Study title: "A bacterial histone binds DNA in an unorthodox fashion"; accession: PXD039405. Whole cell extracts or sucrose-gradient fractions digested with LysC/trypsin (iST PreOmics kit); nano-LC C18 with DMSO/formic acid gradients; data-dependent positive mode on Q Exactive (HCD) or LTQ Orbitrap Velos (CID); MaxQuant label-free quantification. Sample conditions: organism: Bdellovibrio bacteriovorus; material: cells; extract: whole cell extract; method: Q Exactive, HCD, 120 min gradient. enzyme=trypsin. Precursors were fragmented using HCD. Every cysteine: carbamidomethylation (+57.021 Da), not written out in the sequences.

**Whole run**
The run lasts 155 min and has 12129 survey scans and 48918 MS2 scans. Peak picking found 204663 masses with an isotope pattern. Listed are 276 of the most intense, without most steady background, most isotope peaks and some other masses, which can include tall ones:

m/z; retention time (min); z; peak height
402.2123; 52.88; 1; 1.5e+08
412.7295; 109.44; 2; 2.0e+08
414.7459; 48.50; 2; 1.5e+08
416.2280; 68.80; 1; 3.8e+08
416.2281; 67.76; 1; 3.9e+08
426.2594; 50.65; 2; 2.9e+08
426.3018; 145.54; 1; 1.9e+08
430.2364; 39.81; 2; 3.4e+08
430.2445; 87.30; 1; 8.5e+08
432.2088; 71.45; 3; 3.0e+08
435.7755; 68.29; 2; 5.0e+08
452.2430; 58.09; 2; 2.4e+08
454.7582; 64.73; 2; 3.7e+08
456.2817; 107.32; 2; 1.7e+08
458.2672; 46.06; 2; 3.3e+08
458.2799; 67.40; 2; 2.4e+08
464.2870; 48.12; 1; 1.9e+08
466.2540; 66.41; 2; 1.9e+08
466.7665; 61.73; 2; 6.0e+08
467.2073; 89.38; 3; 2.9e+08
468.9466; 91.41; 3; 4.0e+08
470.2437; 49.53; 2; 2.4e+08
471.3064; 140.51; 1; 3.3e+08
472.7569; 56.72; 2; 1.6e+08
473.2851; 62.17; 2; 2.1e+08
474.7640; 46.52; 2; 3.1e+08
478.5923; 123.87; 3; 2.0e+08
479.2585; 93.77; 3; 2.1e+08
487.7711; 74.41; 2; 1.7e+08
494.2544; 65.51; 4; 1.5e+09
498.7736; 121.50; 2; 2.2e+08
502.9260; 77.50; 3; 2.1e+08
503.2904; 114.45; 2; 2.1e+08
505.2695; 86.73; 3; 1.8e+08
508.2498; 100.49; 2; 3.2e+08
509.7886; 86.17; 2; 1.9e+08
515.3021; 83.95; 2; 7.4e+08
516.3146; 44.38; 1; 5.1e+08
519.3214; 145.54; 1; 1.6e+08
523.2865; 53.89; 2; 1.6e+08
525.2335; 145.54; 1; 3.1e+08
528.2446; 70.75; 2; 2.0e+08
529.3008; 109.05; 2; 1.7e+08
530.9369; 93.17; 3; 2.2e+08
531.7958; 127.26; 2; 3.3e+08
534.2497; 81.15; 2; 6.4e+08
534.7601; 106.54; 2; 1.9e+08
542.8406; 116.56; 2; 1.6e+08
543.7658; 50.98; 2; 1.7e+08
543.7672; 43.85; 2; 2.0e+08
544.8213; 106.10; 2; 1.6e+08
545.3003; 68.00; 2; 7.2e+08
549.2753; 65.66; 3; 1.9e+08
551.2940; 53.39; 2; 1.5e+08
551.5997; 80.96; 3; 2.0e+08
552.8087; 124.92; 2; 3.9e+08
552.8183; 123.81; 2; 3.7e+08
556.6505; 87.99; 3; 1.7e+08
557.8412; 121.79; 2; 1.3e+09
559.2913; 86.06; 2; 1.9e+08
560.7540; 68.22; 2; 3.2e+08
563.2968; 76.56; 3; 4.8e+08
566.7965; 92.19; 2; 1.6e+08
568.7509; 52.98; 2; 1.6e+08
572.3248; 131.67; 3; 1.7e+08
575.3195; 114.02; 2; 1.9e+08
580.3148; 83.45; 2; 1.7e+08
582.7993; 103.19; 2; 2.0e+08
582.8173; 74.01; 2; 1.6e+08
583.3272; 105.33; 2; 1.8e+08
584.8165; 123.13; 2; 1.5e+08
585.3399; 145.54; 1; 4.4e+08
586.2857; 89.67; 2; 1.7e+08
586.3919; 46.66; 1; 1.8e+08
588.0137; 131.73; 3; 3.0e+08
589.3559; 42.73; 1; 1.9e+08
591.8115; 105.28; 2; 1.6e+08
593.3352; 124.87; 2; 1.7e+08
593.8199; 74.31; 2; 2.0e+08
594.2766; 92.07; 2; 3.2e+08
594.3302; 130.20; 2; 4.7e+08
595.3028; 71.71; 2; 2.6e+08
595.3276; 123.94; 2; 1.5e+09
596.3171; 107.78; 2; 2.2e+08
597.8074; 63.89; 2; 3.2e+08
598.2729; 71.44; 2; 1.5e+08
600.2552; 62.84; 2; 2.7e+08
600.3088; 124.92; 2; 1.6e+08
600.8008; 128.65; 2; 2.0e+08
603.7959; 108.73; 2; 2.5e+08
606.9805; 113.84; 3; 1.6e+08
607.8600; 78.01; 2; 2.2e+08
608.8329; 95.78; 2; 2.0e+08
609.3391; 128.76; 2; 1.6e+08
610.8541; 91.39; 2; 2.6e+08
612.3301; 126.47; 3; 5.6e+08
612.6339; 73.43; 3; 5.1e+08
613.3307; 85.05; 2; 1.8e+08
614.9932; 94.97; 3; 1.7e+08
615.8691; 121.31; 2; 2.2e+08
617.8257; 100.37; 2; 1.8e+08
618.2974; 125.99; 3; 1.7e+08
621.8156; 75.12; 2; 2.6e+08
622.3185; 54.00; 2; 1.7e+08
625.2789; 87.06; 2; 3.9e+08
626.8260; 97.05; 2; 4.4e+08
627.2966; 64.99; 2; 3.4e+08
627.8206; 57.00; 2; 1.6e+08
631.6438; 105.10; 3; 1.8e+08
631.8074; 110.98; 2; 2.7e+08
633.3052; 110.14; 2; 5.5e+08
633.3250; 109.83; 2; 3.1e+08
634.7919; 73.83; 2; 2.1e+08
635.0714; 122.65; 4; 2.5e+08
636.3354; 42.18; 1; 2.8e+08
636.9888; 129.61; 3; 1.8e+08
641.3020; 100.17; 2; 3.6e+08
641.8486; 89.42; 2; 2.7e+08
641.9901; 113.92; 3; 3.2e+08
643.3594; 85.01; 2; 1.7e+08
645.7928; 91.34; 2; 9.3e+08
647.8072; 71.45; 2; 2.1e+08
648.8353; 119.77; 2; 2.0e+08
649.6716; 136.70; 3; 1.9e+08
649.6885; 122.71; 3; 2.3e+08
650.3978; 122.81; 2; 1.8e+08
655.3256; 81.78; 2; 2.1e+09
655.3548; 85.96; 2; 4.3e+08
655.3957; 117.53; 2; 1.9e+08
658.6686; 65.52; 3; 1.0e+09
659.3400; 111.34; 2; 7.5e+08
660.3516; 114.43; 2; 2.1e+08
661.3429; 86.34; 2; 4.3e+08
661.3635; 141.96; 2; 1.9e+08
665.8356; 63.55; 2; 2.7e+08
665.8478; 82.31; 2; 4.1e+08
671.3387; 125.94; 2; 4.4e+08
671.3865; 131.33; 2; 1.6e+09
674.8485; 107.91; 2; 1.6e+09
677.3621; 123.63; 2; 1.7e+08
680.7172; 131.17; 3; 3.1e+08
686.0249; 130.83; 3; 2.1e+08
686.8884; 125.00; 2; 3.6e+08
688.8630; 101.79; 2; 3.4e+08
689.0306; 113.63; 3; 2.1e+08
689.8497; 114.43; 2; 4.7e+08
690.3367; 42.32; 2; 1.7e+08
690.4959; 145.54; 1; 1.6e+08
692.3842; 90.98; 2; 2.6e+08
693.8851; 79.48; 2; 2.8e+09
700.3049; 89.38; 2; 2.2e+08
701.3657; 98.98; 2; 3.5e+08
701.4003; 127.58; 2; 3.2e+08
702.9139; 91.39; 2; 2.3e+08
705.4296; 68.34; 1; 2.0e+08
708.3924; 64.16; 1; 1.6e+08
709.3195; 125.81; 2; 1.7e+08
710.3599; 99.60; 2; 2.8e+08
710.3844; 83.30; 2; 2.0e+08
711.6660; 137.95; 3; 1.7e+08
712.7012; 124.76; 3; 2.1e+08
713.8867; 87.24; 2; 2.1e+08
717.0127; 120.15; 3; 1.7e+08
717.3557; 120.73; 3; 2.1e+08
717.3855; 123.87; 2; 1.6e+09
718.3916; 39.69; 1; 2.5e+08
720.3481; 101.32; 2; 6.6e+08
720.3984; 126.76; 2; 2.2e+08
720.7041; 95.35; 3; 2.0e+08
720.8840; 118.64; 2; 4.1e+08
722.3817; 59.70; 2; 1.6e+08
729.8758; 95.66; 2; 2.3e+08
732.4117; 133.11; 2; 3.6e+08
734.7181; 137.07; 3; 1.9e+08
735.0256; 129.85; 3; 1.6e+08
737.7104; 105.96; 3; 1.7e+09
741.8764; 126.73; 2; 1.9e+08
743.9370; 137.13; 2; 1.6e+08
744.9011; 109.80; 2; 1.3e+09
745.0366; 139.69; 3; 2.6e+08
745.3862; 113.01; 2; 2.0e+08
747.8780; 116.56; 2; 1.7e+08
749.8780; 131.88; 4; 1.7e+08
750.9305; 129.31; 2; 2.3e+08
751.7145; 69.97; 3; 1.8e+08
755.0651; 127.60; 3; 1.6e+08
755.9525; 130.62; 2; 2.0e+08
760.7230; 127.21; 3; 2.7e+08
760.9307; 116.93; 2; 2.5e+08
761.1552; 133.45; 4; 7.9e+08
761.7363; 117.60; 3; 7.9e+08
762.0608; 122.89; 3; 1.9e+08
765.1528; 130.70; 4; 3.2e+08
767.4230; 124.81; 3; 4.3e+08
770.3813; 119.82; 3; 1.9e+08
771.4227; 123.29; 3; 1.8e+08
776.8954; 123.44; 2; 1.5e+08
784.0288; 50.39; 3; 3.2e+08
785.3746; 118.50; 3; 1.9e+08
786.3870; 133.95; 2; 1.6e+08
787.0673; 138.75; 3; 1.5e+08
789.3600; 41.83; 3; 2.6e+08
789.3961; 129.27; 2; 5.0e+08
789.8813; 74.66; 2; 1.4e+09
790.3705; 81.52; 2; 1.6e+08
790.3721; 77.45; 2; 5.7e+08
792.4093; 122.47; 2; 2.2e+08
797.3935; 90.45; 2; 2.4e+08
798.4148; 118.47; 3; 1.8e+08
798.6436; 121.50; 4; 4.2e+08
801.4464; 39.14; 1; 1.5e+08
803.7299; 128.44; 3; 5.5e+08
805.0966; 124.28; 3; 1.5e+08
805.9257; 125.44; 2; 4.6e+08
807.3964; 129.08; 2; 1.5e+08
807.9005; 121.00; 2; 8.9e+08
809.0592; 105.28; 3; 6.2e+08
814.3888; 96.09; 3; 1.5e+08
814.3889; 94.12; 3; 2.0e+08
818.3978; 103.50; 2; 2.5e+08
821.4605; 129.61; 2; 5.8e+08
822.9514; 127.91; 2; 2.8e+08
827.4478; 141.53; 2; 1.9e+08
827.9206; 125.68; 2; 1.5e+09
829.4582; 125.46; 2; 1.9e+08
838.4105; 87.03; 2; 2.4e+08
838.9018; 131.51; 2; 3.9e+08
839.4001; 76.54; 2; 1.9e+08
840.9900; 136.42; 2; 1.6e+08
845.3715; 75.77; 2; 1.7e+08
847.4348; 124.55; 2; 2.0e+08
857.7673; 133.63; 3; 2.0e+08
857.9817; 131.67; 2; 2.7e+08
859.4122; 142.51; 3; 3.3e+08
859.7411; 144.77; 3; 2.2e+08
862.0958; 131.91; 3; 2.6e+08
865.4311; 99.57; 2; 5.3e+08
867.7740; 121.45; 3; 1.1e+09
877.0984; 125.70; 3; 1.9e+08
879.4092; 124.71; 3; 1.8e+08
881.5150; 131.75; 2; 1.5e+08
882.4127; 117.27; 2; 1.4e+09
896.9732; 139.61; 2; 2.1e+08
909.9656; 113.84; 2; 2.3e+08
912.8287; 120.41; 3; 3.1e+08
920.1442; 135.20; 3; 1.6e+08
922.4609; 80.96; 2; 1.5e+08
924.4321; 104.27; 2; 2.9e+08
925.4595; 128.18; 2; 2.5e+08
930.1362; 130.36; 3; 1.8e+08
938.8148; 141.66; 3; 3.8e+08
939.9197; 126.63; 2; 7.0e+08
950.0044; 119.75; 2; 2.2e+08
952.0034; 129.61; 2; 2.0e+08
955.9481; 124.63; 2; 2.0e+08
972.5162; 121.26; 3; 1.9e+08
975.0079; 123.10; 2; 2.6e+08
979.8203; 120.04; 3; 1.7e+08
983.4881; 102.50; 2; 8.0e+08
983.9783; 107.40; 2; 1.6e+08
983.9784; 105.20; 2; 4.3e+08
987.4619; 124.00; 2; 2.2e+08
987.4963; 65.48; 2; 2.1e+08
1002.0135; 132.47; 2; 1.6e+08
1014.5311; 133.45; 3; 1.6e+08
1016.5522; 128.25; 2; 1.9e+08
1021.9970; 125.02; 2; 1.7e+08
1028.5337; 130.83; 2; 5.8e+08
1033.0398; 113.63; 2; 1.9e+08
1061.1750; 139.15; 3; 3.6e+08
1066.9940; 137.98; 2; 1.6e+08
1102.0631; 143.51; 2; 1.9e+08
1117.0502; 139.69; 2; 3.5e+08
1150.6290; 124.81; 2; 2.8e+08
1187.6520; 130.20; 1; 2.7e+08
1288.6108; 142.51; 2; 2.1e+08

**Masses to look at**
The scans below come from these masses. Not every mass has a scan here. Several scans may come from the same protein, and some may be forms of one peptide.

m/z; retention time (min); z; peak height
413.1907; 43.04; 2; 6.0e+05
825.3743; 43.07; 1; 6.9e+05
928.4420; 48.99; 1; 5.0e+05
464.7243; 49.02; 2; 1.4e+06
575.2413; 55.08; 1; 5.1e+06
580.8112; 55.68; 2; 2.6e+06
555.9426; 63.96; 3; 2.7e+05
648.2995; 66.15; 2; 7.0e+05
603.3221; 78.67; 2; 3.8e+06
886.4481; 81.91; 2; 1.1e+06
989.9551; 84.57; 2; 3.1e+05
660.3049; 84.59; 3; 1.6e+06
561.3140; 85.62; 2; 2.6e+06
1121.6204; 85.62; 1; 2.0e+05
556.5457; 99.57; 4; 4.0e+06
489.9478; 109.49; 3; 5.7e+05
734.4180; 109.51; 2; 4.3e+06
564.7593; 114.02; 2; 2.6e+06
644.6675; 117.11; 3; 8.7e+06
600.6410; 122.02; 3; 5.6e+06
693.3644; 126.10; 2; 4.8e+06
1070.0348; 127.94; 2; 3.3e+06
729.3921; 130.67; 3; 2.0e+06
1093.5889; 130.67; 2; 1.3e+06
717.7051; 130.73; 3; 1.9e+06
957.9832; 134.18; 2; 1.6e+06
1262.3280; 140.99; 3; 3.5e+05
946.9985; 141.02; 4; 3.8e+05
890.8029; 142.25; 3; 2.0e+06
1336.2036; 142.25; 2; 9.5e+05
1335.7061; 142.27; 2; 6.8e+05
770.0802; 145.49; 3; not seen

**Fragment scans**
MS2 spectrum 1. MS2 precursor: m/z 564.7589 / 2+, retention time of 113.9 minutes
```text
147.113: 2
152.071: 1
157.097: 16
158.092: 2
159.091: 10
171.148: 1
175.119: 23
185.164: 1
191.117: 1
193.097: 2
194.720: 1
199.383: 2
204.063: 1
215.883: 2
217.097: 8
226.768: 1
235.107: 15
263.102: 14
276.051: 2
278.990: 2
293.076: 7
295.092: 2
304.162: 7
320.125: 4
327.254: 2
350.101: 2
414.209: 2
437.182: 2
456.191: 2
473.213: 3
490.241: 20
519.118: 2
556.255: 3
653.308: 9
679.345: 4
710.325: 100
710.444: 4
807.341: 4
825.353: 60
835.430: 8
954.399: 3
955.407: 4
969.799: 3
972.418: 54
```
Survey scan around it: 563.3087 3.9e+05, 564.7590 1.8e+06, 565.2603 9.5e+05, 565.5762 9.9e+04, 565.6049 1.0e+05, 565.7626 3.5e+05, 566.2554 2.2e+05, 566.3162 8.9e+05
Putative peptide: GVFDGYWER 99%
Marked peaks: y1+ = 175.12, y3+ = 490.24, y4+ = 653.31, y5+ = 710.33, y7+ = 972.42, b2+ = 157.10, b3+ = 304.16, b7+ = 825.35, b8+ = 954.40, y1-NH3+ = 158.09, y3-NH3+ = 473.21, y7-NH3+ = 955.41, b7-H2O+ = 807.34, prec-NH3++ = 556.26, int. FD-CO = 235.11, int. FD = 263.10, int. FDG = 320.13, imm. W = 159.09

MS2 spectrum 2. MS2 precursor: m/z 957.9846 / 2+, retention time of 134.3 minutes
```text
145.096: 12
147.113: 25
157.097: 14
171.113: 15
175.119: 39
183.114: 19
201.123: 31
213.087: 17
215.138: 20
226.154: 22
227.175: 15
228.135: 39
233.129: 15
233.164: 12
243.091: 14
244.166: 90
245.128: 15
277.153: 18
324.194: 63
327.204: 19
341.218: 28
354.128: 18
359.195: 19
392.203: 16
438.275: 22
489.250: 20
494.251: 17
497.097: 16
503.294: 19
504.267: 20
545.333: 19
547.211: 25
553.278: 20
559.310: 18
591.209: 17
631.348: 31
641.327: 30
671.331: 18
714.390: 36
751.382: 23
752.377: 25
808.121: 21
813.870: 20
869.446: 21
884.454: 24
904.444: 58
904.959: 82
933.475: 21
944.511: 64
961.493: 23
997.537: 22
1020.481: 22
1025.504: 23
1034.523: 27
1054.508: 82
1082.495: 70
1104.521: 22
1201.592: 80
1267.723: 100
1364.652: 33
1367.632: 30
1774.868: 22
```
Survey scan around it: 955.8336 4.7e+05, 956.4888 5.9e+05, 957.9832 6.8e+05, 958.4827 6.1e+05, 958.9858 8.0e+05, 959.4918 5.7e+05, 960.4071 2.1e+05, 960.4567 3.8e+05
Putative peptide: (-17.03)-QVLLNYFGNLEHVEEK 90%
Marked peaks: y1+ = 147.11, y4+ = 504.27, y5+ = 641.33, y9+ = 1054.51, y10+ = 1201.59, y11+ = 1364.65, b3+ = 324.19, b6+ = 714.39, a2+ = 183.11, int. LLN = 341.22

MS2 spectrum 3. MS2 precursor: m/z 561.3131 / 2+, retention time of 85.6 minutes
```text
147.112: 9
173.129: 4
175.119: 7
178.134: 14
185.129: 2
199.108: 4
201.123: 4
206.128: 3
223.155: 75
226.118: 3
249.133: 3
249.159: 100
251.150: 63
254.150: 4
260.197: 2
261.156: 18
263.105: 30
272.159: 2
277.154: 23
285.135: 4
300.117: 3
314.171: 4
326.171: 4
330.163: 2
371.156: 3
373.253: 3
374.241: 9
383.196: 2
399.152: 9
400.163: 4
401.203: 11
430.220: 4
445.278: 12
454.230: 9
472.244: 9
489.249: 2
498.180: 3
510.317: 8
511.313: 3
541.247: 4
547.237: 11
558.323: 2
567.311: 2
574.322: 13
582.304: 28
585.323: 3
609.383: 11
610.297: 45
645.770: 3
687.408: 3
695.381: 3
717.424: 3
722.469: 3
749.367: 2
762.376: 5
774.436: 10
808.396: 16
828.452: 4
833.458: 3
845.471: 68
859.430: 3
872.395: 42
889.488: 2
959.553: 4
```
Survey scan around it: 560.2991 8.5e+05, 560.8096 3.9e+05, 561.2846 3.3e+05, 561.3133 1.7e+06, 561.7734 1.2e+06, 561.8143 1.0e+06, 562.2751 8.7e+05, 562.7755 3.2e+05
Putative peptide: YIASIEALNK 99%
Marked peaks: y1+ = 147.11, y2+ = 261.16, y3+ = 374.24, y4+ = 445.28, y5+ = 574.32, y6+ = 687.41, y7+ = 774.44, y8+ = 845.47, b2+ = 277.15, y8-NH3+ = 828.45, a2+ = 249.16, int. IAS-H2O = 254.15, int. IAS = 272.16, int. IEA = 314.17, int. SIE = 330.16, int. ASIE = 401.20

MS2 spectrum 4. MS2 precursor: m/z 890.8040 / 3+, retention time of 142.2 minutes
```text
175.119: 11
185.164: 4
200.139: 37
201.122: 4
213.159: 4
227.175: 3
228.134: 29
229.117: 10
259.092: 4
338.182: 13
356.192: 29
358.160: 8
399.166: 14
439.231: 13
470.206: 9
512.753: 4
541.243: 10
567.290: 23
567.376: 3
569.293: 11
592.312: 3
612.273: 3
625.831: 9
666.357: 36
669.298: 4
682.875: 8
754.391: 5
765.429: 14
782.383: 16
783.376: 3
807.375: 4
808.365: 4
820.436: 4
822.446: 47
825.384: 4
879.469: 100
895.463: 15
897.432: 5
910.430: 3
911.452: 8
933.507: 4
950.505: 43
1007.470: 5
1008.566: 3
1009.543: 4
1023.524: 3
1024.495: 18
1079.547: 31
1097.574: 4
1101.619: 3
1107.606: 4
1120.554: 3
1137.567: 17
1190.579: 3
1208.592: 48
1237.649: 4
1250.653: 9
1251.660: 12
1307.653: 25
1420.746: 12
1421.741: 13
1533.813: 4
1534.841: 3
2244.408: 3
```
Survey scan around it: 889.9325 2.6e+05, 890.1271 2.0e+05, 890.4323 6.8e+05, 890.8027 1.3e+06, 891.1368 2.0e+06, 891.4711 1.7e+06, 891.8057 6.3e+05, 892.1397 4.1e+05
Putative peptide: NIQPWDAAAGILLVEEAGGVVQTYR 99%
Marked peaks: y1+ = 175.12, y2+ = 338.18, y3+ = 439.23, y4+ = 567.29, y5+ = 666.36, y6+ = 765.43, y7+ = 822.45, y8+ = 879.47, y9+ = 950.51, y10+ = 1079.55, y11+ = 1208.59, y12+ = 1307.65, y13+ = 1420.75, y14+ = 1533.81, b2+ = 228.13, b3+ = 356.19, b7+ = 825.38, b11+ = 1137.57, b12+ = 1250.65, y11-H2O+ = 1190.58, b7-H2O+ = 807.38, b7-NH3+ = 808.37, a2+ = 200.14, int. LV-CO = 185.16, int. VE-CO = 201.12, int. LV = 213.16, int. IL = 227.18, int. VE = 229.12, int. EE = 259.09, int. VEE = 358.16, int. PWD = 399.17, int. PWDA = 470.21, int. PWDAA = 541.24, int. PWDAAA = 612.27, b12+ M+1 = 1251.66, y13+ M+1 = 1421.74

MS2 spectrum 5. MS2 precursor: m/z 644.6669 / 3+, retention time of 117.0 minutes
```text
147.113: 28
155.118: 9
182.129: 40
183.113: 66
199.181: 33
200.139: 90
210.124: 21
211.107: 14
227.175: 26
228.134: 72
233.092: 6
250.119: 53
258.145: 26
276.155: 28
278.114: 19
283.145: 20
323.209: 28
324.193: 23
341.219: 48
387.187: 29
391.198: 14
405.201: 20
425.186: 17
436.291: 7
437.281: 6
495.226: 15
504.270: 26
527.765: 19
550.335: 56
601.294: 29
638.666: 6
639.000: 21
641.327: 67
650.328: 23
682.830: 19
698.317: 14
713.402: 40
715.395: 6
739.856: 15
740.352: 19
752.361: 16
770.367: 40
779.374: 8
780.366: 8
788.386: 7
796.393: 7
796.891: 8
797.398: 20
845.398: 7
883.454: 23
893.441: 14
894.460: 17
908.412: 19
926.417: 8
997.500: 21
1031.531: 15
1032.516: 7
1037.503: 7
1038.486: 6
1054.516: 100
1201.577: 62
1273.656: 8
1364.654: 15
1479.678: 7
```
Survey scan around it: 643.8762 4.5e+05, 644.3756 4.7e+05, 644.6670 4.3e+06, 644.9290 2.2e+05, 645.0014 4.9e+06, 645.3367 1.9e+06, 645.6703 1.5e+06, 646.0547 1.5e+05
Relative to scan 2, the neutral mass is about 17.02 Da heavier. Shared peaks include scan 2's y1+, y4+, y5+, y9+, y10+ and y11+. Shifted by that mass: scan 2's b3+ to 341.22.
Putative peptide: QVLLNYFGNLEHVEEK 99%
Marked peaks: y1+ = 147.11, y2+ = 276.16, y3+ = 405.20, y4+ = 504.27, y5+ = 641.33, y6+ = 770.37, y7+ = 883.45, y8+ = 997.50, y9+ = 1054.52, y9++ = 527.77, y10+ = 1201.58, y10++ = 601.29, y11+ = 1364.65, y11++ = 682.83, y12++ = 739.86, y13++ = 796.39, b2+ = 228.13, b3+ = 341.22, b15++ = 893.44, y2-H2O+ = 258.15, y3-H2O+ = 387.19, y6-H2O+ = 752.36, y9-NH3+ = 1037.50, b2-H2O+ = 210.12, b2-NH3+ = 211.11, b3-H2O+ = 323.21, b3-NH3+ = 324.19, b4-H2O+ = 436.29, b4-NH3+ = 437.28, b5-H2O+ = 550.34, b6-H2O+ = 713.40, b9-H2O+ = 1031.53, b9-NH3+ = 1032.52, b11-H2O+ = 1273.66, a2+ = 200.14, prec-H2O+++ = 638.67, prec-NH3+++ = 639.00, int. LL-CO = 199.18, int. LL = 227.18, int. NY-CO = 250.12, int. NY = 278.11, int. LNY = 391.20, int. NYF = 425.19, y12++ M+1 = 740.35, y13++ M+1 = 796.89

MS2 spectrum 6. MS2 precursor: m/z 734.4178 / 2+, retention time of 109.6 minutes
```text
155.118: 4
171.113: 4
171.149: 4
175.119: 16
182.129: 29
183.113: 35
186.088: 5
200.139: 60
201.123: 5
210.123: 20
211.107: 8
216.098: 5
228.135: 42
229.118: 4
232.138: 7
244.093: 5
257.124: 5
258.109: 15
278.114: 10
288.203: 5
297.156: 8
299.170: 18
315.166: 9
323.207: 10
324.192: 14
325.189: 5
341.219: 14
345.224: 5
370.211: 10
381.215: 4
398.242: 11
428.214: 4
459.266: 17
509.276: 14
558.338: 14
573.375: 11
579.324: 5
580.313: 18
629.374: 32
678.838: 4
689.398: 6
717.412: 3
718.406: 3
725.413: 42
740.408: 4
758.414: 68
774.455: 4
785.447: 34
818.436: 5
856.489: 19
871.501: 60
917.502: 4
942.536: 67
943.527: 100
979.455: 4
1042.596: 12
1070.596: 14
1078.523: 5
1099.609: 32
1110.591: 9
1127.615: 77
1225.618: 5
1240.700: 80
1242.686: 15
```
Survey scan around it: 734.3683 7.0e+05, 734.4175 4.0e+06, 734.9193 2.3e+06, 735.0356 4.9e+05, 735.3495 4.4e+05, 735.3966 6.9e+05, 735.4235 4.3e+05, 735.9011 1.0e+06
Putative peptide: QVLGQAIEAVNLGR 99%
Marked peaks: y1+ = 175.12, y2+ = 232.14, y3+ = 345.22, y4+ = 459.27, y5+ = 558.34, y6+ = 629.37, y7+ = 758.41, y8+ = 871.50, y9+ = 942.54, y10+ = 1070.60, y11+ = 1127.62, y12+ = 1240.70, b2+ = 228.14, b3+ = 341.22, b4+ = 398.24, y7-H2O+ = 740.41, y11-NH3+ = 1110.59, b2-H2O+ = 210.12, b2-NH3+ = 211.11, b3-H2O+ = 323.21, b3-NH3+ = 324.19, b4-NH3+ = 381.22, b5-NH3+ = 509.28, b6-H2O+ = 579.32, b6-NH3+ = 580.31, a2+ = 200.14, prec-H2O++ = 725.41, int. LG = 171.11, int. GQ = 186.09, int. GQA = 257.12, int. LGQ = 299.17, int. LGQA = 370.21
Probable second peptide in the scan: AGELGVSAPDALTLR/2 at m/z 735.40, with b3+ = 258.11, y2+ = 288.20, b5+ = 428.21, y5+ = 573.38, y7+ = 785.45, y8+ = 856.49, y10+ = 1042.60, y11+ = 1099.61

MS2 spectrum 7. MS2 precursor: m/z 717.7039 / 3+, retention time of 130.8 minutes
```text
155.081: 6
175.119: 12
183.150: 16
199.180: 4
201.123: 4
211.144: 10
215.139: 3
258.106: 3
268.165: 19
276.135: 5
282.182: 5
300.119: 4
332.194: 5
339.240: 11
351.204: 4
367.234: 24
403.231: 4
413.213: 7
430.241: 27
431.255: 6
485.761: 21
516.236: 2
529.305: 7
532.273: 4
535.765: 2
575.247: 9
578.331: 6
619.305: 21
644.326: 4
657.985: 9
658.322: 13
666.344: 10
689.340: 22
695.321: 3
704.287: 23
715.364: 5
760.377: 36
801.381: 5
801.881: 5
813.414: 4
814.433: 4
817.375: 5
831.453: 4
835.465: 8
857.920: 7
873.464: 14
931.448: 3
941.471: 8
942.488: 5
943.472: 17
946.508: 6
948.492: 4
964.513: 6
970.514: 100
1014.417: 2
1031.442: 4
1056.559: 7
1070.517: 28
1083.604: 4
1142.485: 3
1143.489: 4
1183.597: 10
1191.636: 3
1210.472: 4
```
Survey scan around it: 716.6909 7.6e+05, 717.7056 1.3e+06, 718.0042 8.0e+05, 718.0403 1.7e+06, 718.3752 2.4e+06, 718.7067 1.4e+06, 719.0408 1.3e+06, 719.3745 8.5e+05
Putative peptide: KSEGEIALDLMEGSLFVNAK 90%
Marked peaks: y3+ = 332.19, y5+ = 578.33, y8+ = 835.47, y9+ = 964.51, b6+ = 644.33, b7+ = 715.36, b9+ = 943.47, b10+ = 1056.56, y2-NH3+ = 201.12, y9-H2O+ = 946.51

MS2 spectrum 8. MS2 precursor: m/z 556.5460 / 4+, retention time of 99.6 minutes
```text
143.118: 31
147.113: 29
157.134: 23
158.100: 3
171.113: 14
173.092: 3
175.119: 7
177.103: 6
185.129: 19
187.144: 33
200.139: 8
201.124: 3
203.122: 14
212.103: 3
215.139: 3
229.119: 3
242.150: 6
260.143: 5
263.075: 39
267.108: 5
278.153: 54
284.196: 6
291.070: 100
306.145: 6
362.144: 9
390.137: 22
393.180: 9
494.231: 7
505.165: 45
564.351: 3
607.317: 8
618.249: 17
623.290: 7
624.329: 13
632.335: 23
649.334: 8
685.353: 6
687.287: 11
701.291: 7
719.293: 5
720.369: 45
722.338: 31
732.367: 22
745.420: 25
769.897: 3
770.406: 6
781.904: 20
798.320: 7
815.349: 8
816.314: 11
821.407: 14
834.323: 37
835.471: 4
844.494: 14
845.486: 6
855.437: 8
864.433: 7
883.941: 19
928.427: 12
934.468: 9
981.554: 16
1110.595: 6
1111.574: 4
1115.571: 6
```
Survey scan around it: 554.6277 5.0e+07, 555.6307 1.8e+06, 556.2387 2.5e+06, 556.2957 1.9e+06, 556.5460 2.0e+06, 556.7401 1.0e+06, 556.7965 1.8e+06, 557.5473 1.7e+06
Putative peptide: GLLATGFVSEHEHVISEQLR selected as M+1 99%
Marked peaks: y1+ = 175.12, y5+ = 632.34, y6+ = 745.42, y7+ = 844.49, y8+ = 981.55, y9+ = 1110.60, y10++ = 624.33, y12++ = 732.37, y13++ = 781.90, y14++ = 855.44, y15++ = 883.94, y16++ = 934.47, b2+ = 171.11, b3+ = 284.20, a2+ = 143.12, int. TGF = 306.15

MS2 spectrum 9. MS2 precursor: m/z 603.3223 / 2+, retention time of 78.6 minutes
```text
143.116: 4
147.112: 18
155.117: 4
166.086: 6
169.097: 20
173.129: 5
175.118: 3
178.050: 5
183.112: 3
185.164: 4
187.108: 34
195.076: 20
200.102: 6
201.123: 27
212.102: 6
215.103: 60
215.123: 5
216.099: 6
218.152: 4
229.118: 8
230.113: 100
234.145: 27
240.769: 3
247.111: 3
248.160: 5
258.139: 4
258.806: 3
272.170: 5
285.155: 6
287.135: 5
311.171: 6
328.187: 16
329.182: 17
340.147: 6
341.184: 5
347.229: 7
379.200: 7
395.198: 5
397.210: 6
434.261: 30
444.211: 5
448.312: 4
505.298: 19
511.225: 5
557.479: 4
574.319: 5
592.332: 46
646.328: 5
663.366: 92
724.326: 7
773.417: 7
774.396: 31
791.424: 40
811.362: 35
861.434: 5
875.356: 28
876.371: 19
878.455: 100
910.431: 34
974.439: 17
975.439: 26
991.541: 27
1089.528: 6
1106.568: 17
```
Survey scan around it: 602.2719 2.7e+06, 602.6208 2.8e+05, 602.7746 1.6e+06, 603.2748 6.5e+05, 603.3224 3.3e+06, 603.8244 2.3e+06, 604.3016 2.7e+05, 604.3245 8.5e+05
Putative peptide: VDLSQASASLSK 99%
Marked peaks: y1+ = 147.11, y2+ = 234.15, y3+ = 347.23, y4+ = 434.26, y5+ = 505.30, y6+ = 592.33, y7+ = 663.37, y8+ = 791.42, y9+ = 878.46, y10+ = 991.54, y11+ = 1106.57, b2+ = 215.10, b3+ = 328.19, y6-H2O+ = 574.32, y8-H2O+ = 773.42, y8-NH3+ = 774.40, y9-NH3+ = 861.43, b4-H2O+ = 397.21, a2+ = 187.11, int. LS-CO = 173.13, int. LS-H2O = 183.11, int. QA = 200.10, int. LS = 201.12, int. ASA-H2O = 212.10, int. SQ = 216.10, int. DL = 229.12, int. ASA = 230.11, int. SQA = 287.14, int. LSQ-H2O = 311.17, int. LSQ = 329.18, int. DLSQ = 444.21

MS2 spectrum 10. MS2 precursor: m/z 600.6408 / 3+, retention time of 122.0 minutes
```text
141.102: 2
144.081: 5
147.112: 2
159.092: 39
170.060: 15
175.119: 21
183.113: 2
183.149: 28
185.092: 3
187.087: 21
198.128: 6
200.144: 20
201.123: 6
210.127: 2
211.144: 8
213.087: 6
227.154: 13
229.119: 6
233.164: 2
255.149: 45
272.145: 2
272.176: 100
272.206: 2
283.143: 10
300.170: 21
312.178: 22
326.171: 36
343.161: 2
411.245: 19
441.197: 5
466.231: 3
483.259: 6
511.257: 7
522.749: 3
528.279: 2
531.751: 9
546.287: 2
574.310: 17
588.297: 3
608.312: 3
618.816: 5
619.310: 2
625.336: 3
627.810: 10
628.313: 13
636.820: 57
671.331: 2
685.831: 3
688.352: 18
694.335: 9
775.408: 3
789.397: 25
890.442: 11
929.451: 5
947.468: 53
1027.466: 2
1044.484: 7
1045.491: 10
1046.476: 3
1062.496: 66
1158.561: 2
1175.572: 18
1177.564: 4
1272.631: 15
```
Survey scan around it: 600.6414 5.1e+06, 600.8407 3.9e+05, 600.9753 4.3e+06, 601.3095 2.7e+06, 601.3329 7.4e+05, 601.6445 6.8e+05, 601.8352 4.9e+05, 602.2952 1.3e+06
Putative peptide: WILDPLDGTTNYVHR 99%
Marked peaks: y1+ = 175.12, y2+ = 312.18, y3+ = 411.25, y4+ = 574.31, y5+ = 688.35, y6+ = 789.40, y7+ = 890.44, y8+ = 947.47, y9+ = 1062.50, y9++ = 531.75, y10+ = 1175.57, y10++ = 588.30, y11+ = 1272.63, y11++ = 636.82, y12++ = 694.34, b2+ = 300.17, b4+ = 528.28, b5+ = 625.34, y5-NH3+ = 671.33, y8-H2O+ = 929.45, y9-H2O+ = 1044.48, y9-H2O++ = 522.75, y10-NH3+ = 1158.56, y11-H2O++ = 627.81, y11-NH3++ = 628.31, a2+ = 272.18, int. PL-CO = 183.15, int. DP-CO = 185.09, int. LD-CO = 201.12, int. PL = 211.14, int. DP = 213.09, int. LD = 229.12, int. LDP = 326.17, int. DPLD = 441.20, imm. W = 159.09

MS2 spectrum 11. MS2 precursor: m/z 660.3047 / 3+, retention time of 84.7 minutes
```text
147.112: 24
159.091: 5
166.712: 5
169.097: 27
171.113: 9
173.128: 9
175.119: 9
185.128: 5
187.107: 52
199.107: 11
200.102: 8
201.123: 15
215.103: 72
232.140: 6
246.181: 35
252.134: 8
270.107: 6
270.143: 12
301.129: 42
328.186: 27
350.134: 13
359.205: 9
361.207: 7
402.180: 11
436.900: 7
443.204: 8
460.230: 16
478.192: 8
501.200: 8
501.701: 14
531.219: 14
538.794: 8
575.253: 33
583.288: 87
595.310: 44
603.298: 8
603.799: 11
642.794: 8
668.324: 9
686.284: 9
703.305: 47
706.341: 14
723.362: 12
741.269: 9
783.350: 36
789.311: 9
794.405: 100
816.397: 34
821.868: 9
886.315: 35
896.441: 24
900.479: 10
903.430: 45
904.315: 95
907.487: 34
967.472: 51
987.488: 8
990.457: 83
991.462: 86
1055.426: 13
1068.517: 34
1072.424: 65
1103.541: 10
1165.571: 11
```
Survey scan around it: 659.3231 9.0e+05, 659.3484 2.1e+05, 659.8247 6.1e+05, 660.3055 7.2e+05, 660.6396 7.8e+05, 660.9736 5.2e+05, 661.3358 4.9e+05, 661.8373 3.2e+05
Putative peptide: YHTEEEDPALAQSFDVK 99%
Marked peaks: y1+ = 147.11, y2+ = 246.18, y3+ = 361.21, y5+ = 595.31, y6+ = 723.36, y7+ = 794.41, y8+ = 907.49, b2+ = 301.13, b3+ = 402.18, b4+ = 531.22, b6+ = 789.31, b7+ = 904.32, b8++ = 501.20, b9+ = 1072.42, y6-NH3+ = 706.34, b7-H2O+ = 886.32, int. SFD = 350.13, int. QSFD = 478.19

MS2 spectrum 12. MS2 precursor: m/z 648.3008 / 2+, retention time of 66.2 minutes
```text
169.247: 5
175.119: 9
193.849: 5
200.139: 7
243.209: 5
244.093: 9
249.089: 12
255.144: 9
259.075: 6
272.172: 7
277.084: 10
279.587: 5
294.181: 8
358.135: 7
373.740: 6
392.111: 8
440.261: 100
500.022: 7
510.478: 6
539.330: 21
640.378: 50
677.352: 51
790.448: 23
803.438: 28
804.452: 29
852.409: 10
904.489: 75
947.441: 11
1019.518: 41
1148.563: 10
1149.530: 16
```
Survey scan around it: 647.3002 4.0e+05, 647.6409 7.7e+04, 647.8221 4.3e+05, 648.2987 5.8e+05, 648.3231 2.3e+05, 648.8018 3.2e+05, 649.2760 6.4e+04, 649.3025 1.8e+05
Putative peptide: M(+15.99)EDTYTVPAPR 99%
Marked peaks: y1+ = 175.12, y2+ = 272.17, y4+ = 440.26, y5+ = 539.33, y6+ = 640.38, y7+ = 803.44, y8+ = 904.49, y9+ = 1019.52, y10+ = 1148.56, b2+ = 277.08, b3+ = 392.11, y2-NH3+ = 255.14, b2-H2O+ = 259.08, a2+ = 249.09

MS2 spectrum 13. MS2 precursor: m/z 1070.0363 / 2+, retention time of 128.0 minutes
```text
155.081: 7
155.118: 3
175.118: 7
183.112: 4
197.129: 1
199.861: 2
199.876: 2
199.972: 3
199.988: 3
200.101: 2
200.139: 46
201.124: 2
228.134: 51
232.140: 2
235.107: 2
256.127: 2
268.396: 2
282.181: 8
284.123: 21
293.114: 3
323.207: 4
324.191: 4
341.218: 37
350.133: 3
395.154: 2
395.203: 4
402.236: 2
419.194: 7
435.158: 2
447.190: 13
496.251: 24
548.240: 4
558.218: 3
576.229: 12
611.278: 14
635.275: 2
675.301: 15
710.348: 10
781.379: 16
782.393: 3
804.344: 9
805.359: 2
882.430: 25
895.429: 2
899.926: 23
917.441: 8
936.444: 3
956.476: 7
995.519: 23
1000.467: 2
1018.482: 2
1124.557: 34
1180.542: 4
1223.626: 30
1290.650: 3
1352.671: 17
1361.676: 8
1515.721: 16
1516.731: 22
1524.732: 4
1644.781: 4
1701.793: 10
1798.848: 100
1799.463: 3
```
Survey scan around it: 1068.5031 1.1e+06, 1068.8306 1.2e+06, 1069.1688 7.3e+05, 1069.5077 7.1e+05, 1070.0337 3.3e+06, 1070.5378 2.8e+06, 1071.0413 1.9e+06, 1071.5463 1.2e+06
Putative peptide: NLLPGEYEVELTAVDTYGR 99%
Marked peaks: y1+ = 175.12, y2+ = 232.14, y3+ = 395.20, y4+ = 496.25, y5+ = 611.28, y6+ = 710.35, y7+ = 781.38, y8+ = 882.43, y9+ = 995.52, y10+ = 1124.56, y11+ = 1223.63, y12+ = 1352.67, y13+ = 1515.72, y14+ = 1644.78, y15+ = 1701.79, y16+ = 1798.85, y16++ = 899.93, y17++ = 956.48, b2+ = 228.13, b3+ = 341.22, b3-H2O+ = 323.21, b3-NH3+ = 324.19, a2+ = 200.14, int. PG = 155.08, int. PGE = 284.12, int. EY = 293.11, int. GEY = 350.13, int. PGEY = 447.19, int. PGEYE = 576.23, int. PGEYEV = 675.30, y13+ M+1 = 1516.73

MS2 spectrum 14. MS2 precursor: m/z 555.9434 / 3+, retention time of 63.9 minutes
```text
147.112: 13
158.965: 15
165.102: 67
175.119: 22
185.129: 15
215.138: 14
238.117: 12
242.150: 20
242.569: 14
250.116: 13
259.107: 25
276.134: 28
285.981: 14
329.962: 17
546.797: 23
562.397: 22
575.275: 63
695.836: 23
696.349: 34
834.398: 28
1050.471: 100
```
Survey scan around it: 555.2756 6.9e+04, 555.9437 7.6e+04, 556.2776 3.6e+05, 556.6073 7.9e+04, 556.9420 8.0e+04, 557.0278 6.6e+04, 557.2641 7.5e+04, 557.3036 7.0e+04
Putative peptide: FQAGLVSEADKESER 85%
Marked peaks: y1+ = 175.12, y7+ = 834.40, y9+ = 1050.47, y10++ = 575.28, y13++ = 695.84, b2+ = 276.13, b2-NH3+ = 259.11, int. AGL = 242.15

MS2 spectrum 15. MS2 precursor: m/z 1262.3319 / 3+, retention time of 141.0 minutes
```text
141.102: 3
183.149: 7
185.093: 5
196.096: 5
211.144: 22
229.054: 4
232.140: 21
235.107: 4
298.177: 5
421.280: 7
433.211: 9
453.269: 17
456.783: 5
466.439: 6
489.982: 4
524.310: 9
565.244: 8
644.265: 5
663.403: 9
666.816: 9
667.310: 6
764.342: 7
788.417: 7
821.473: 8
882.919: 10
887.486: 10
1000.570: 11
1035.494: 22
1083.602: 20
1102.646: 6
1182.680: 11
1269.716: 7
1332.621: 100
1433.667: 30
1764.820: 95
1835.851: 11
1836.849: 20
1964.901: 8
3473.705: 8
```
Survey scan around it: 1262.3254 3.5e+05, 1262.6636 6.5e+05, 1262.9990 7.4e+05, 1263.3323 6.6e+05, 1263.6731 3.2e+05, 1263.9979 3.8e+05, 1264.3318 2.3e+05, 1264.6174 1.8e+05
Putative peptide: VLGTTSSQILTVSPLPLLEAPSFTPAEGTLQASMDGR 90%
Marked peaks: y2+ = 232.14, y5+ = 565.24, y7+ = 764.34, y10+ = 1035.49, y13+ = 1332.62, y13++ = 666.82, y14+ = 1433.67, y17+ = 1764.82, y17++ = 882.92, y18+ = 1835.85, y19+ = 1964.90, b9+ = 887.49, b10+ = 1000.57, b11-H2O+ = 1083.60, b12-H2O+ = 1182.68, b13-H2O+ = 1269.72, int. PL-CO = 183.15, int. SP = 185.09, int. PL = 211.14, int. SF = 235.11, int. SPL = 298.18, int. PLPL = 421.28, int. PSFT = 433.21, int. PLLE = 453.27, int. PLLEA = 524.31, y18+ M+1 = 1836.85

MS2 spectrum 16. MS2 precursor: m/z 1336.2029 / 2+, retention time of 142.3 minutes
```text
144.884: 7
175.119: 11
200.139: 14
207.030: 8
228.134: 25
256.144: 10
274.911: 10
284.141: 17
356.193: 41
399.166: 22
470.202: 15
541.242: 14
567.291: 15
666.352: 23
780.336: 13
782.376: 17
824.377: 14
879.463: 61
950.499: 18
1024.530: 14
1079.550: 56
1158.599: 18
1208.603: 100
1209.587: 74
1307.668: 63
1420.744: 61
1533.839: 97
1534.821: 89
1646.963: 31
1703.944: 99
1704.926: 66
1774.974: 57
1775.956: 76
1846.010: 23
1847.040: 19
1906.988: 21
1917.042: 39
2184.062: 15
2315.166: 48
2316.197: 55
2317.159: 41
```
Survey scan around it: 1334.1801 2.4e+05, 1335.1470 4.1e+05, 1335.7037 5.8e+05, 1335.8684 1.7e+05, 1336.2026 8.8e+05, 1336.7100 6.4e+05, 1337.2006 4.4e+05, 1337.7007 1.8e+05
Putative peptide: NIQPWDAAAGILLVEEAGGVVQTYR selected as M+1 99%
Marked peaks: y1+ = 175.12, y4+ = 567.29, y5+ = 666.35, y8+ = 879.46, y9+ = 950.50, y10+ = 1079.55, y11+ = 1208.60, y12+ = 1307.67, y13+ = 1420.74, y14+ = 1533.84, y16+ = 1703.94, y17+ = 1774.97, y18+ = 1846.01, y19+ = 1917.04, y22+ = 2315.17, b2+ = 228.13, b3+ = 356.19, b23-NH3+ = 2316.20, a2+ = 200.14, int. PW-CO = 256.14, int. PW = 284.14, int. PWD = 399.17, int. PWDA = 470.20, int. PWDAA = 541.24

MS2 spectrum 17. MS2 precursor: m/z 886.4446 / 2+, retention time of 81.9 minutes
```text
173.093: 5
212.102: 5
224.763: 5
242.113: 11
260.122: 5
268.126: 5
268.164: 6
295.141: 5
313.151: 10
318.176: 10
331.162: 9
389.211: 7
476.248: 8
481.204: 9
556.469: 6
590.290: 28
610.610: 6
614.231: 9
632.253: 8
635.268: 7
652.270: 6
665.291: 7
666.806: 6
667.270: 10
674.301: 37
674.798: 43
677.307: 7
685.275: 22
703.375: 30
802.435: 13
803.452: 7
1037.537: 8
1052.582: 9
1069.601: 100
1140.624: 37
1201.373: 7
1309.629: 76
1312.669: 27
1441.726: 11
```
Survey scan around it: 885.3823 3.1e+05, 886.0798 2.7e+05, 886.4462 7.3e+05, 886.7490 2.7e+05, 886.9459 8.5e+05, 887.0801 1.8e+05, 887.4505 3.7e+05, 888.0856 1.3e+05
Putative peptide: TGTAEGDAPGLVLNSANGK 99%
Marked peaks: y3+ = 318.18, y4+ = 389.21, y5+ = 476.25, y6+ = 590.29, y7+ = 703.38, y8+ = 802.44, y11+ = 1069.60, y12+ = 1140.62, y14+ = 1312.67, y15+ = 1441.73, b3+ = 260.12, b4+ = 331.16, b7+ = 632.25, y11-NH3+ = 1052.58, b3-H2O+ = 242.11, b4-H2O+ = 313.15, b7-H2O+ = 614.23, b8-H2O+ = 685.28, int. TA = 173.09, int. PGL = 268.16

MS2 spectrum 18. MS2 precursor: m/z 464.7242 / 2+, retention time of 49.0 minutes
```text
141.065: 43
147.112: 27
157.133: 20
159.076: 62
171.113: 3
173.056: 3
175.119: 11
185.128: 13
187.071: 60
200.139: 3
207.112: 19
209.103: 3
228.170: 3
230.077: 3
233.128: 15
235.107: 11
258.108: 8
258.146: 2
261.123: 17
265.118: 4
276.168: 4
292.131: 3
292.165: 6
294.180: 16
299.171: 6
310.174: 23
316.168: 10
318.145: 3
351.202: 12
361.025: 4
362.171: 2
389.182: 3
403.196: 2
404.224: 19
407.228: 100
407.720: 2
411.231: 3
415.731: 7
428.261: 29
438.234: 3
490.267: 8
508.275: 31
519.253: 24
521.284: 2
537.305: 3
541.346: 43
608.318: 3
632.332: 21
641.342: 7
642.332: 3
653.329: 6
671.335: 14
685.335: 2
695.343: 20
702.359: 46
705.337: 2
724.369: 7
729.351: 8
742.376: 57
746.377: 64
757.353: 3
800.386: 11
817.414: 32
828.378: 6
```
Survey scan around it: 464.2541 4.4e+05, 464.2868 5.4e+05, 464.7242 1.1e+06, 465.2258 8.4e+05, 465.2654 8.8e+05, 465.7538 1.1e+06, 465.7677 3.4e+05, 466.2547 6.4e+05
Putative peptide: GEAYTPYK 99%
Marked peaks: y1+ = 147.11, y2+ = 310.17, y3+ = 407.23, y4+ = 508.28, y5+ = 671.34, y6+ = 742.38, b2+ = 187.07, b3+ = 258.11, y2-H2O+ = 292.17, y4-H2O+ = 490.27, y5-H2O+ = 653.33, y6-H2O+ = 724.37, a2+ = 159.08, int. YTP = 362.17

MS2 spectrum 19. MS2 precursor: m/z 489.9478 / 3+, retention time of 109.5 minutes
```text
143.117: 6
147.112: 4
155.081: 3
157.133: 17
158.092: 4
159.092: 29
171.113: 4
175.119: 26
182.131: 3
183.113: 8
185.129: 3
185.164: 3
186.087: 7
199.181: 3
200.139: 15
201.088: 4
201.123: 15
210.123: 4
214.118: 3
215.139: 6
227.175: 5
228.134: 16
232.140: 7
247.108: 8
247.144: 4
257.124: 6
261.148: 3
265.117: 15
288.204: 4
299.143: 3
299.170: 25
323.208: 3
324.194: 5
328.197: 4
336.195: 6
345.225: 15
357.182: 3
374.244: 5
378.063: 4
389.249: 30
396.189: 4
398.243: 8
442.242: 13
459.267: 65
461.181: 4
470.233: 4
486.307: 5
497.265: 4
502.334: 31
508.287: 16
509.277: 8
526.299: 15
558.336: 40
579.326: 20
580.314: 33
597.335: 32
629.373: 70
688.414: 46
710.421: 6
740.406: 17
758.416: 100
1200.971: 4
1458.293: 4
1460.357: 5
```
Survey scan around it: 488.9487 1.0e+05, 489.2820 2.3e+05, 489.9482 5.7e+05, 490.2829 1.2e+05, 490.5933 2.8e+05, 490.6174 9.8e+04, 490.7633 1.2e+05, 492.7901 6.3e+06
The same neutral mass as scan 6, in a different charge state and at about the same time. Shared peaks include scan 6's b4+, y1+, y2+, y3+, y4+, y5+, y6+ and y7+.
Putative peptide: QVLGQAIEAVNLGR 99%
Marked peaks: y1+ = 175.12, y2+ = 232.14, y3+ = 345.23, y4+ = 459.27, y5+ = 558.34, y6+ = 629.37, y7+ = 758.42, b2+ = 228.13, b4+ = 398.24, b5+ = 526.30, b6+ = 597.34, b7+ = 710.42, y1-NH3+ = 158.09, y3-NH3+ = 328.20, y4-NH3+ = 442.24, y7-H2O+ = 740.41, b2-H2O+ = 210.12, b3-H2O+ = 323.21, b3-NH3+ = 324.19, b5-H2O+ = 508.29, b5-NH3+ = 509.28, b6-H2O+ = 579.33, b6-NH3+ = 580.31, a2+ = 200.14, int. LG-CO = 143.12, int. AI-CO = 157.13, int. LG = 171.11, int. AI = 185.13, int. GQ = 186.09, int. EA = 201.09, int. VN = 214.12, int. GQA = 257.12, int. LGQ = 299.17

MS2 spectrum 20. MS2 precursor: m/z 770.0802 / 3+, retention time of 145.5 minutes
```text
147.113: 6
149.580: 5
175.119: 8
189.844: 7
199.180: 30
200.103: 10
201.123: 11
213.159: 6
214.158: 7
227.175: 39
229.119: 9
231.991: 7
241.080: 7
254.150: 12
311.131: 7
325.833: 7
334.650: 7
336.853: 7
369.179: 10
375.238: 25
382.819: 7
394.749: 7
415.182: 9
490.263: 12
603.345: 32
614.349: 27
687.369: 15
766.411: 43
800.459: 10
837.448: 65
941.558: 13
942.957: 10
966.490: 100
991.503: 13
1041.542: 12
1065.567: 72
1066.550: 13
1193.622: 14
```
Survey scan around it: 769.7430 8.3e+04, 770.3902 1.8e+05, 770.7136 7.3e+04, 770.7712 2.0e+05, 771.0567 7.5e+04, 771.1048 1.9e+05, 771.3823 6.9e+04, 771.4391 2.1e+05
Putative peptide: unknown

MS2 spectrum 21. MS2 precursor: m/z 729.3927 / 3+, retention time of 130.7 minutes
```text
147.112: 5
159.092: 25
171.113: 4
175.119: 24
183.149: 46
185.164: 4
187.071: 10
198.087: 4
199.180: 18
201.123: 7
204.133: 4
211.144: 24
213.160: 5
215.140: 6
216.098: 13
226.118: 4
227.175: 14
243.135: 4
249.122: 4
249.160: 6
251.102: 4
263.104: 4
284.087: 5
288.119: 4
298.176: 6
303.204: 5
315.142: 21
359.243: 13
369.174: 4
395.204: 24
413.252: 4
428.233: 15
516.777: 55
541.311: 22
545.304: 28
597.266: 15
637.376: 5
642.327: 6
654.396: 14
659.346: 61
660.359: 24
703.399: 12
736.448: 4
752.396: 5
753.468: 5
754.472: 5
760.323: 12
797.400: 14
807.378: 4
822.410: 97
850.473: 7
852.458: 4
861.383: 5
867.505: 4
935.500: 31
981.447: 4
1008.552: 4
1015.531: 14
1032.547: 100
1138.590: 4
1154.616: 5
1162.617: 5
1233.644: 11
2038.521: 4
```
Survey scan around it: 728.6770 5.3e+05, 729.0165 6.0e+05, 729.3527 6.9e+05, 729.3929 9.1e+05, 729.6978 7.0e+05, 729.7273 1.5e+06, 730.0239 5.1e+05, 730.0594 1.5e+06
Putative peptide: LLWQLVNTGEPLYNGEAIR 99%
Marked peaks: y1+ = 175.12, y3+ = 359.24, y5+ = 545.30, y6+ = 659.35, y7+ = 822.41, y8+ = 935.50, y9+ = 1032.55, y9++ = 516.78, b2+ = 227.18, b3+ = 413.25, b4+ = 541.31, b5+ = 654.40, b6+ = 753.47, b7+ = 867.51, b10+ = 1154.62, y6-NH3+ = 642.33, y9-NH3+ = 1015.53, b5-NH3+ = 637.38, b6-NH3+ = 736.45, b7-NH3+ = 850.47, b9-NH3+ = 1008.55, a2+ = 199.18, int. PL-CO = 183.15, int. LV-CO = 185.16, int. GE = 187.07, int. NT-H2O = 198.09, int. PL = 211.14, int. LV = 213.16, int. NT = 216.10, int. TGE = 288.12, int. WQ = 315.14, imm. W = 159.09

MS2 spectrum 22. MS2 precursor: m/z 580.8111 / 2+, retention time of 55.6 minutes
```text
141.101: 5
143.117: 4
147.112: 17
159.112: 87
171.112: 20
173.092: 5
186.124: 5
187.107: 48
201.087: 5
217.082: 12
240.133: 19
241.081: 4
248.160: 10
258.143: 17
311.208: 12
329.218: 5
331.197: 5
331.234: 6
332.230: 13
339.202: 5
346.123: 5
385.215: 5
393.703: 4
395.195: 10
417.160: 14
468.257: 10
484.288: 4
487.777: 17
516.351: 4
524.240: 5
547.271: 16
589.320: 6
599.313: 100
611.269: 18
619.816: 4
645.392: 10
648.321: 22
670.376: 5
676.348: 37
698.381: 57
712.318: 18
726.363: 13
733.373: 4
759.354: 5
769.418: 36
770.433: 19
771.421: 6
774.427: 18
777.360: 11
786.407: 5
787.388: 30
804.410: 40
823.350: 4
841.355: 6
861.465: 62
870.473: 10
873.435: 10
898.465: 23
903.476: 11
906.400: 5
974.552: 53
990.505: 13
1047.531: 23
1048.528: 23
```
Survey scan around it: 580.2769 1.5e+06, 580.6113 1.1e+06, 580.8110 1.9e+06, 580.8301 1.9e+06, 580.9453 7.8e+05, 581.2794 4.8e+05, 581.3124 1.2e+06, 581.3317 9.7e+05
Putative peptide: LGSVQSEEAIK 99%
Marked peaks: y1+ = 147.11, y3+ = 331.23, y5+ = 589.32, y6+ = 676.35, y7+ = 804.41, y8+ = 903.48, y9+ = 990.51, y10+ = 1047.53, b2+ = 171.11, b3+ = 258.14, y7-H2O+ = 786.41, y7-NH3+ = 787.39, y7-H2O++ = 393.70, b3-H2O+ = 240.13, b4-H2O+ = 339.20, a2+ = 143.12, int. SEE = 346.12, int. SEEA = 417.16, y10+ M+1 = 1048.53
Probable second peptide in the scan: IRDVDVAEETSEM(+15.99)TK/3 at m/z 580.28, with y2+ = 248.16, b3+ = 385.22, y3+ = 395.20, b4+ = 484.29, y4+ = 524.24, b5+ = 599.31, y5+ = 611.27, b6+ = 698.38, y6+ = 712.32, b7+ = 769.42, y7+ = 841.36, b8+ = 898.47

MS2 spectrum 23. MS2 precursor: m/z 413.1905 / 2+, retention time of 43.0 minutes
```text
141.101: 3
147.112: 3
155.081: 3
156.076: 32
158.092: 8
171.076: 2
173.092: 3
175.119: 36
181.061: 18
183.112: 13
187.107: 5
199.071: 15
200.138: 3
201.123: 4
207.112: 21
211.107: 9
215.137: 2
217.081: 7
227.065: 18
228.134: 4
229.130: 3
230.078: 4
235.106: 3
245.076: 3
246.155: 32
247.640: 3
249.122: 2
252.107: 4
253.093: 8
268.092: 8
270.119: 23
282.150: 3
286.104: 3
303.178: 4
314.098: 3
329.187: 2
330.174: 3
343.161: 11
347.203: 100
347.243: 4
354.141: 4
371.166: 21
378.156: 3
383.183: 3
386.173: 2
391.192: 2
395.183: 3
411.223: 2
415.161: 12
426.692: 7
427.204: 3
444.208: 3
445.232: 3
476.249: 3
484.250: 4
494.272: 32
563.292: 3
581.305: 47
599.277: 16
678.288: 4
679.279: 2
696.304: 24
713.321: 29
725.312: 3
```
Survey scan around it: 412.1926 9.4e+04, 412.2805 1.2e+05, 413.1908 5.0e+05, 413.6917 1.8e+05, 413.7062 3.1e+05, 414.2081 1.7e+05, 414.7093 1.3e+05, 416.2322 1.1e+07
Putative peptide: EDSFTAR 99%
Marked peaks: y1+ = 175.12, y2+ = 246.16, y3+ = 347.20, y4+ = 494.27, y4++ = 247.64, y5+ = 581.31, b2+ = 245.08, y1-NH3+ = 158.09, y2-NH3+ = 229.13, y3-NH3+ = 330.17, y5-H2O+ = 563.29, y5-H2O++ = 282.15, b2-H2O+ = 227.07, b3-H2O+ = 314.10, a2+ = 217.08, int. TA-H2O = 155.08, int. TA = 173.09, int. SF-CO = 207.11, int. SF = 235.11, int. FT = 249.12

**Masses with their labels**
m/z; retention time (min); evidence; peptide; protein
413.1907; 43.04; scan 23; EDSFTAR; FecR protein domain-containing protein (Q6MNW2)
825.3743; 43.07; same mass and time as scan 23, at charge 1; EDSFTAR; FecR protein domain-containing protein (Q6MNW2)
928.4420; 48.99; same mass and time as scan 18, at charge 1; GEAYTPYK; suhB
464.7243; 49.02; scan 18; GEAYTPYK; suhB
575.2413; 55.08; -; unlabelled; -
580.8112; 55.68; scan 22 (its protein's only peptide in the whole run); LGSVQSEEAIK; Uncharacterized protein (Q6MRC4) (rests on one peptide)
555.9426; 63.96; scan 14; FQAGLVSEADKESER; suhB
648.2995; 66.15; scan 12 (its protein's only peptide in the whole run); M(+15.99)EDTYTVPAPR; PilZ domain-containing protein (Q6MRL3) (rests on one peptide)
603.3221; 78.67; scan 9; VDLSQASASLSK; FecR protein domain-containing protein (Q6MNW2)
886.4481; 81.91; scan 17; TGTAEGDAPGLVLNSANGK; FecR protein domain-containing protein (Q6MNW2)
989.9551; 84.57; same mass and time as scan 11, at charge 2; YHTEEEDPALAQSFDVK; FecR protein domain-containing protein (Q6MNW2)
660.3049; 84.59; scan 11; YHTEEEDPALAQSFDVK; FecR protein domain-containing protein (Q6MNW2)
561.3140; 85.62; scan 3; YIASIEALNK; FecR protein domain-containing protein (Q6MNW2)
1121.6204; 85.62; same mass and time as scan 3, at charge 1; YIASIEALNK; FecR protein domain-containing protein (Q6MNW2)
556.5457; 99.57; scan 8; GLLATGFVSEHEHVISEQLR selected as M+1; suhB
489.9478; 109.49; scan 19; QVLGQAIEAVNLGR; suhB
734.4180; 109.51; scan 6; QVLGQAIEAVNLGR; suhB
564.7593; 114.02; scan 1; GVFDGYWER; suhB
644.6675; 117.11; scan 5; QVLLNYFGNLEHVEEK; suhB
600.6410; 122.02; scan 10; WILDPLDGTTNYVHR; suhB
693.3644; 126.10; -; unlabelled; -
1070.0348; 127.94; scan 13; NLLPGEYEVELTAVDTYGR; FecR protein domain-containing protein (Q6MNW2)
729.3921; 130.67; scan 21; LLWQLVNTGEPLYNGEAIR; FecR protein domain-containing protein (Q6MNW2)
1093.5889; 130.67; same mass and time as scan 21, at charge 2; LLWQLVNTGEPLYNGEAIR; FecR protein domain-containing protein (Q6MNW2)
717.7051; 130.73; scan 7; KSEGEIALDLMEGSLFVNAK; FecR protein domain-containing protein (Q6MNW2)
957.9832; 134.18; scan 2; (-17.03)-QVLLNYFGNLEHVEEK; suhB
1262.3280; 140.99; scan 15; VLGTTSSQILTVSPLPLLEAPSFTPAEGTLQASMDGR; FecR protein domain-containing protein (Q6MNW2)
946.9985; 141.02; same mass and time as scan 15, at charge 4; VLGTTSSQILTVSPLPLLEAPSFTPAEGTLQASMDGR; FecR protein domain-containing protein (Q6MNW2)
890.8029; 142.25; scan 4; NIQPWDAAAGILLVEEAGGVVQTYR; suhB
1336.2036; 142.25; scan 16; NIQPWDAAAGILLVEEAGGVVQTYR selected as M+1; suhB
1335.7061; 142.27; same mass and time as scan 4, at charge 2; NIQPWDAAAGILLVEEAGGVVQTYR; suhB
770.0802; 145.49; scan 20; unlabelled; -

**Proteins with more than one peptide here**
- Scans 1, 2, 4, 5, 6, 8, 10, 14, 16, 18 and 19: 8 peptides of Inositol-1-monophosphatase (suhB, Q6MI40). These scans cover residues 12-56, 98-112, 168-187 and 215-256 of its 283 residues.
- Scans 3, 7, 9, 11, 13, 15, 17, 21 and 23: 9 peptides of FecR protein domain-containing protein (Bd1118, Q6MNW2). These scans cover residues 60-78, 108-158, 343-349, 435-451, 468-477, 481-517 and 556-574 of its 603 residues.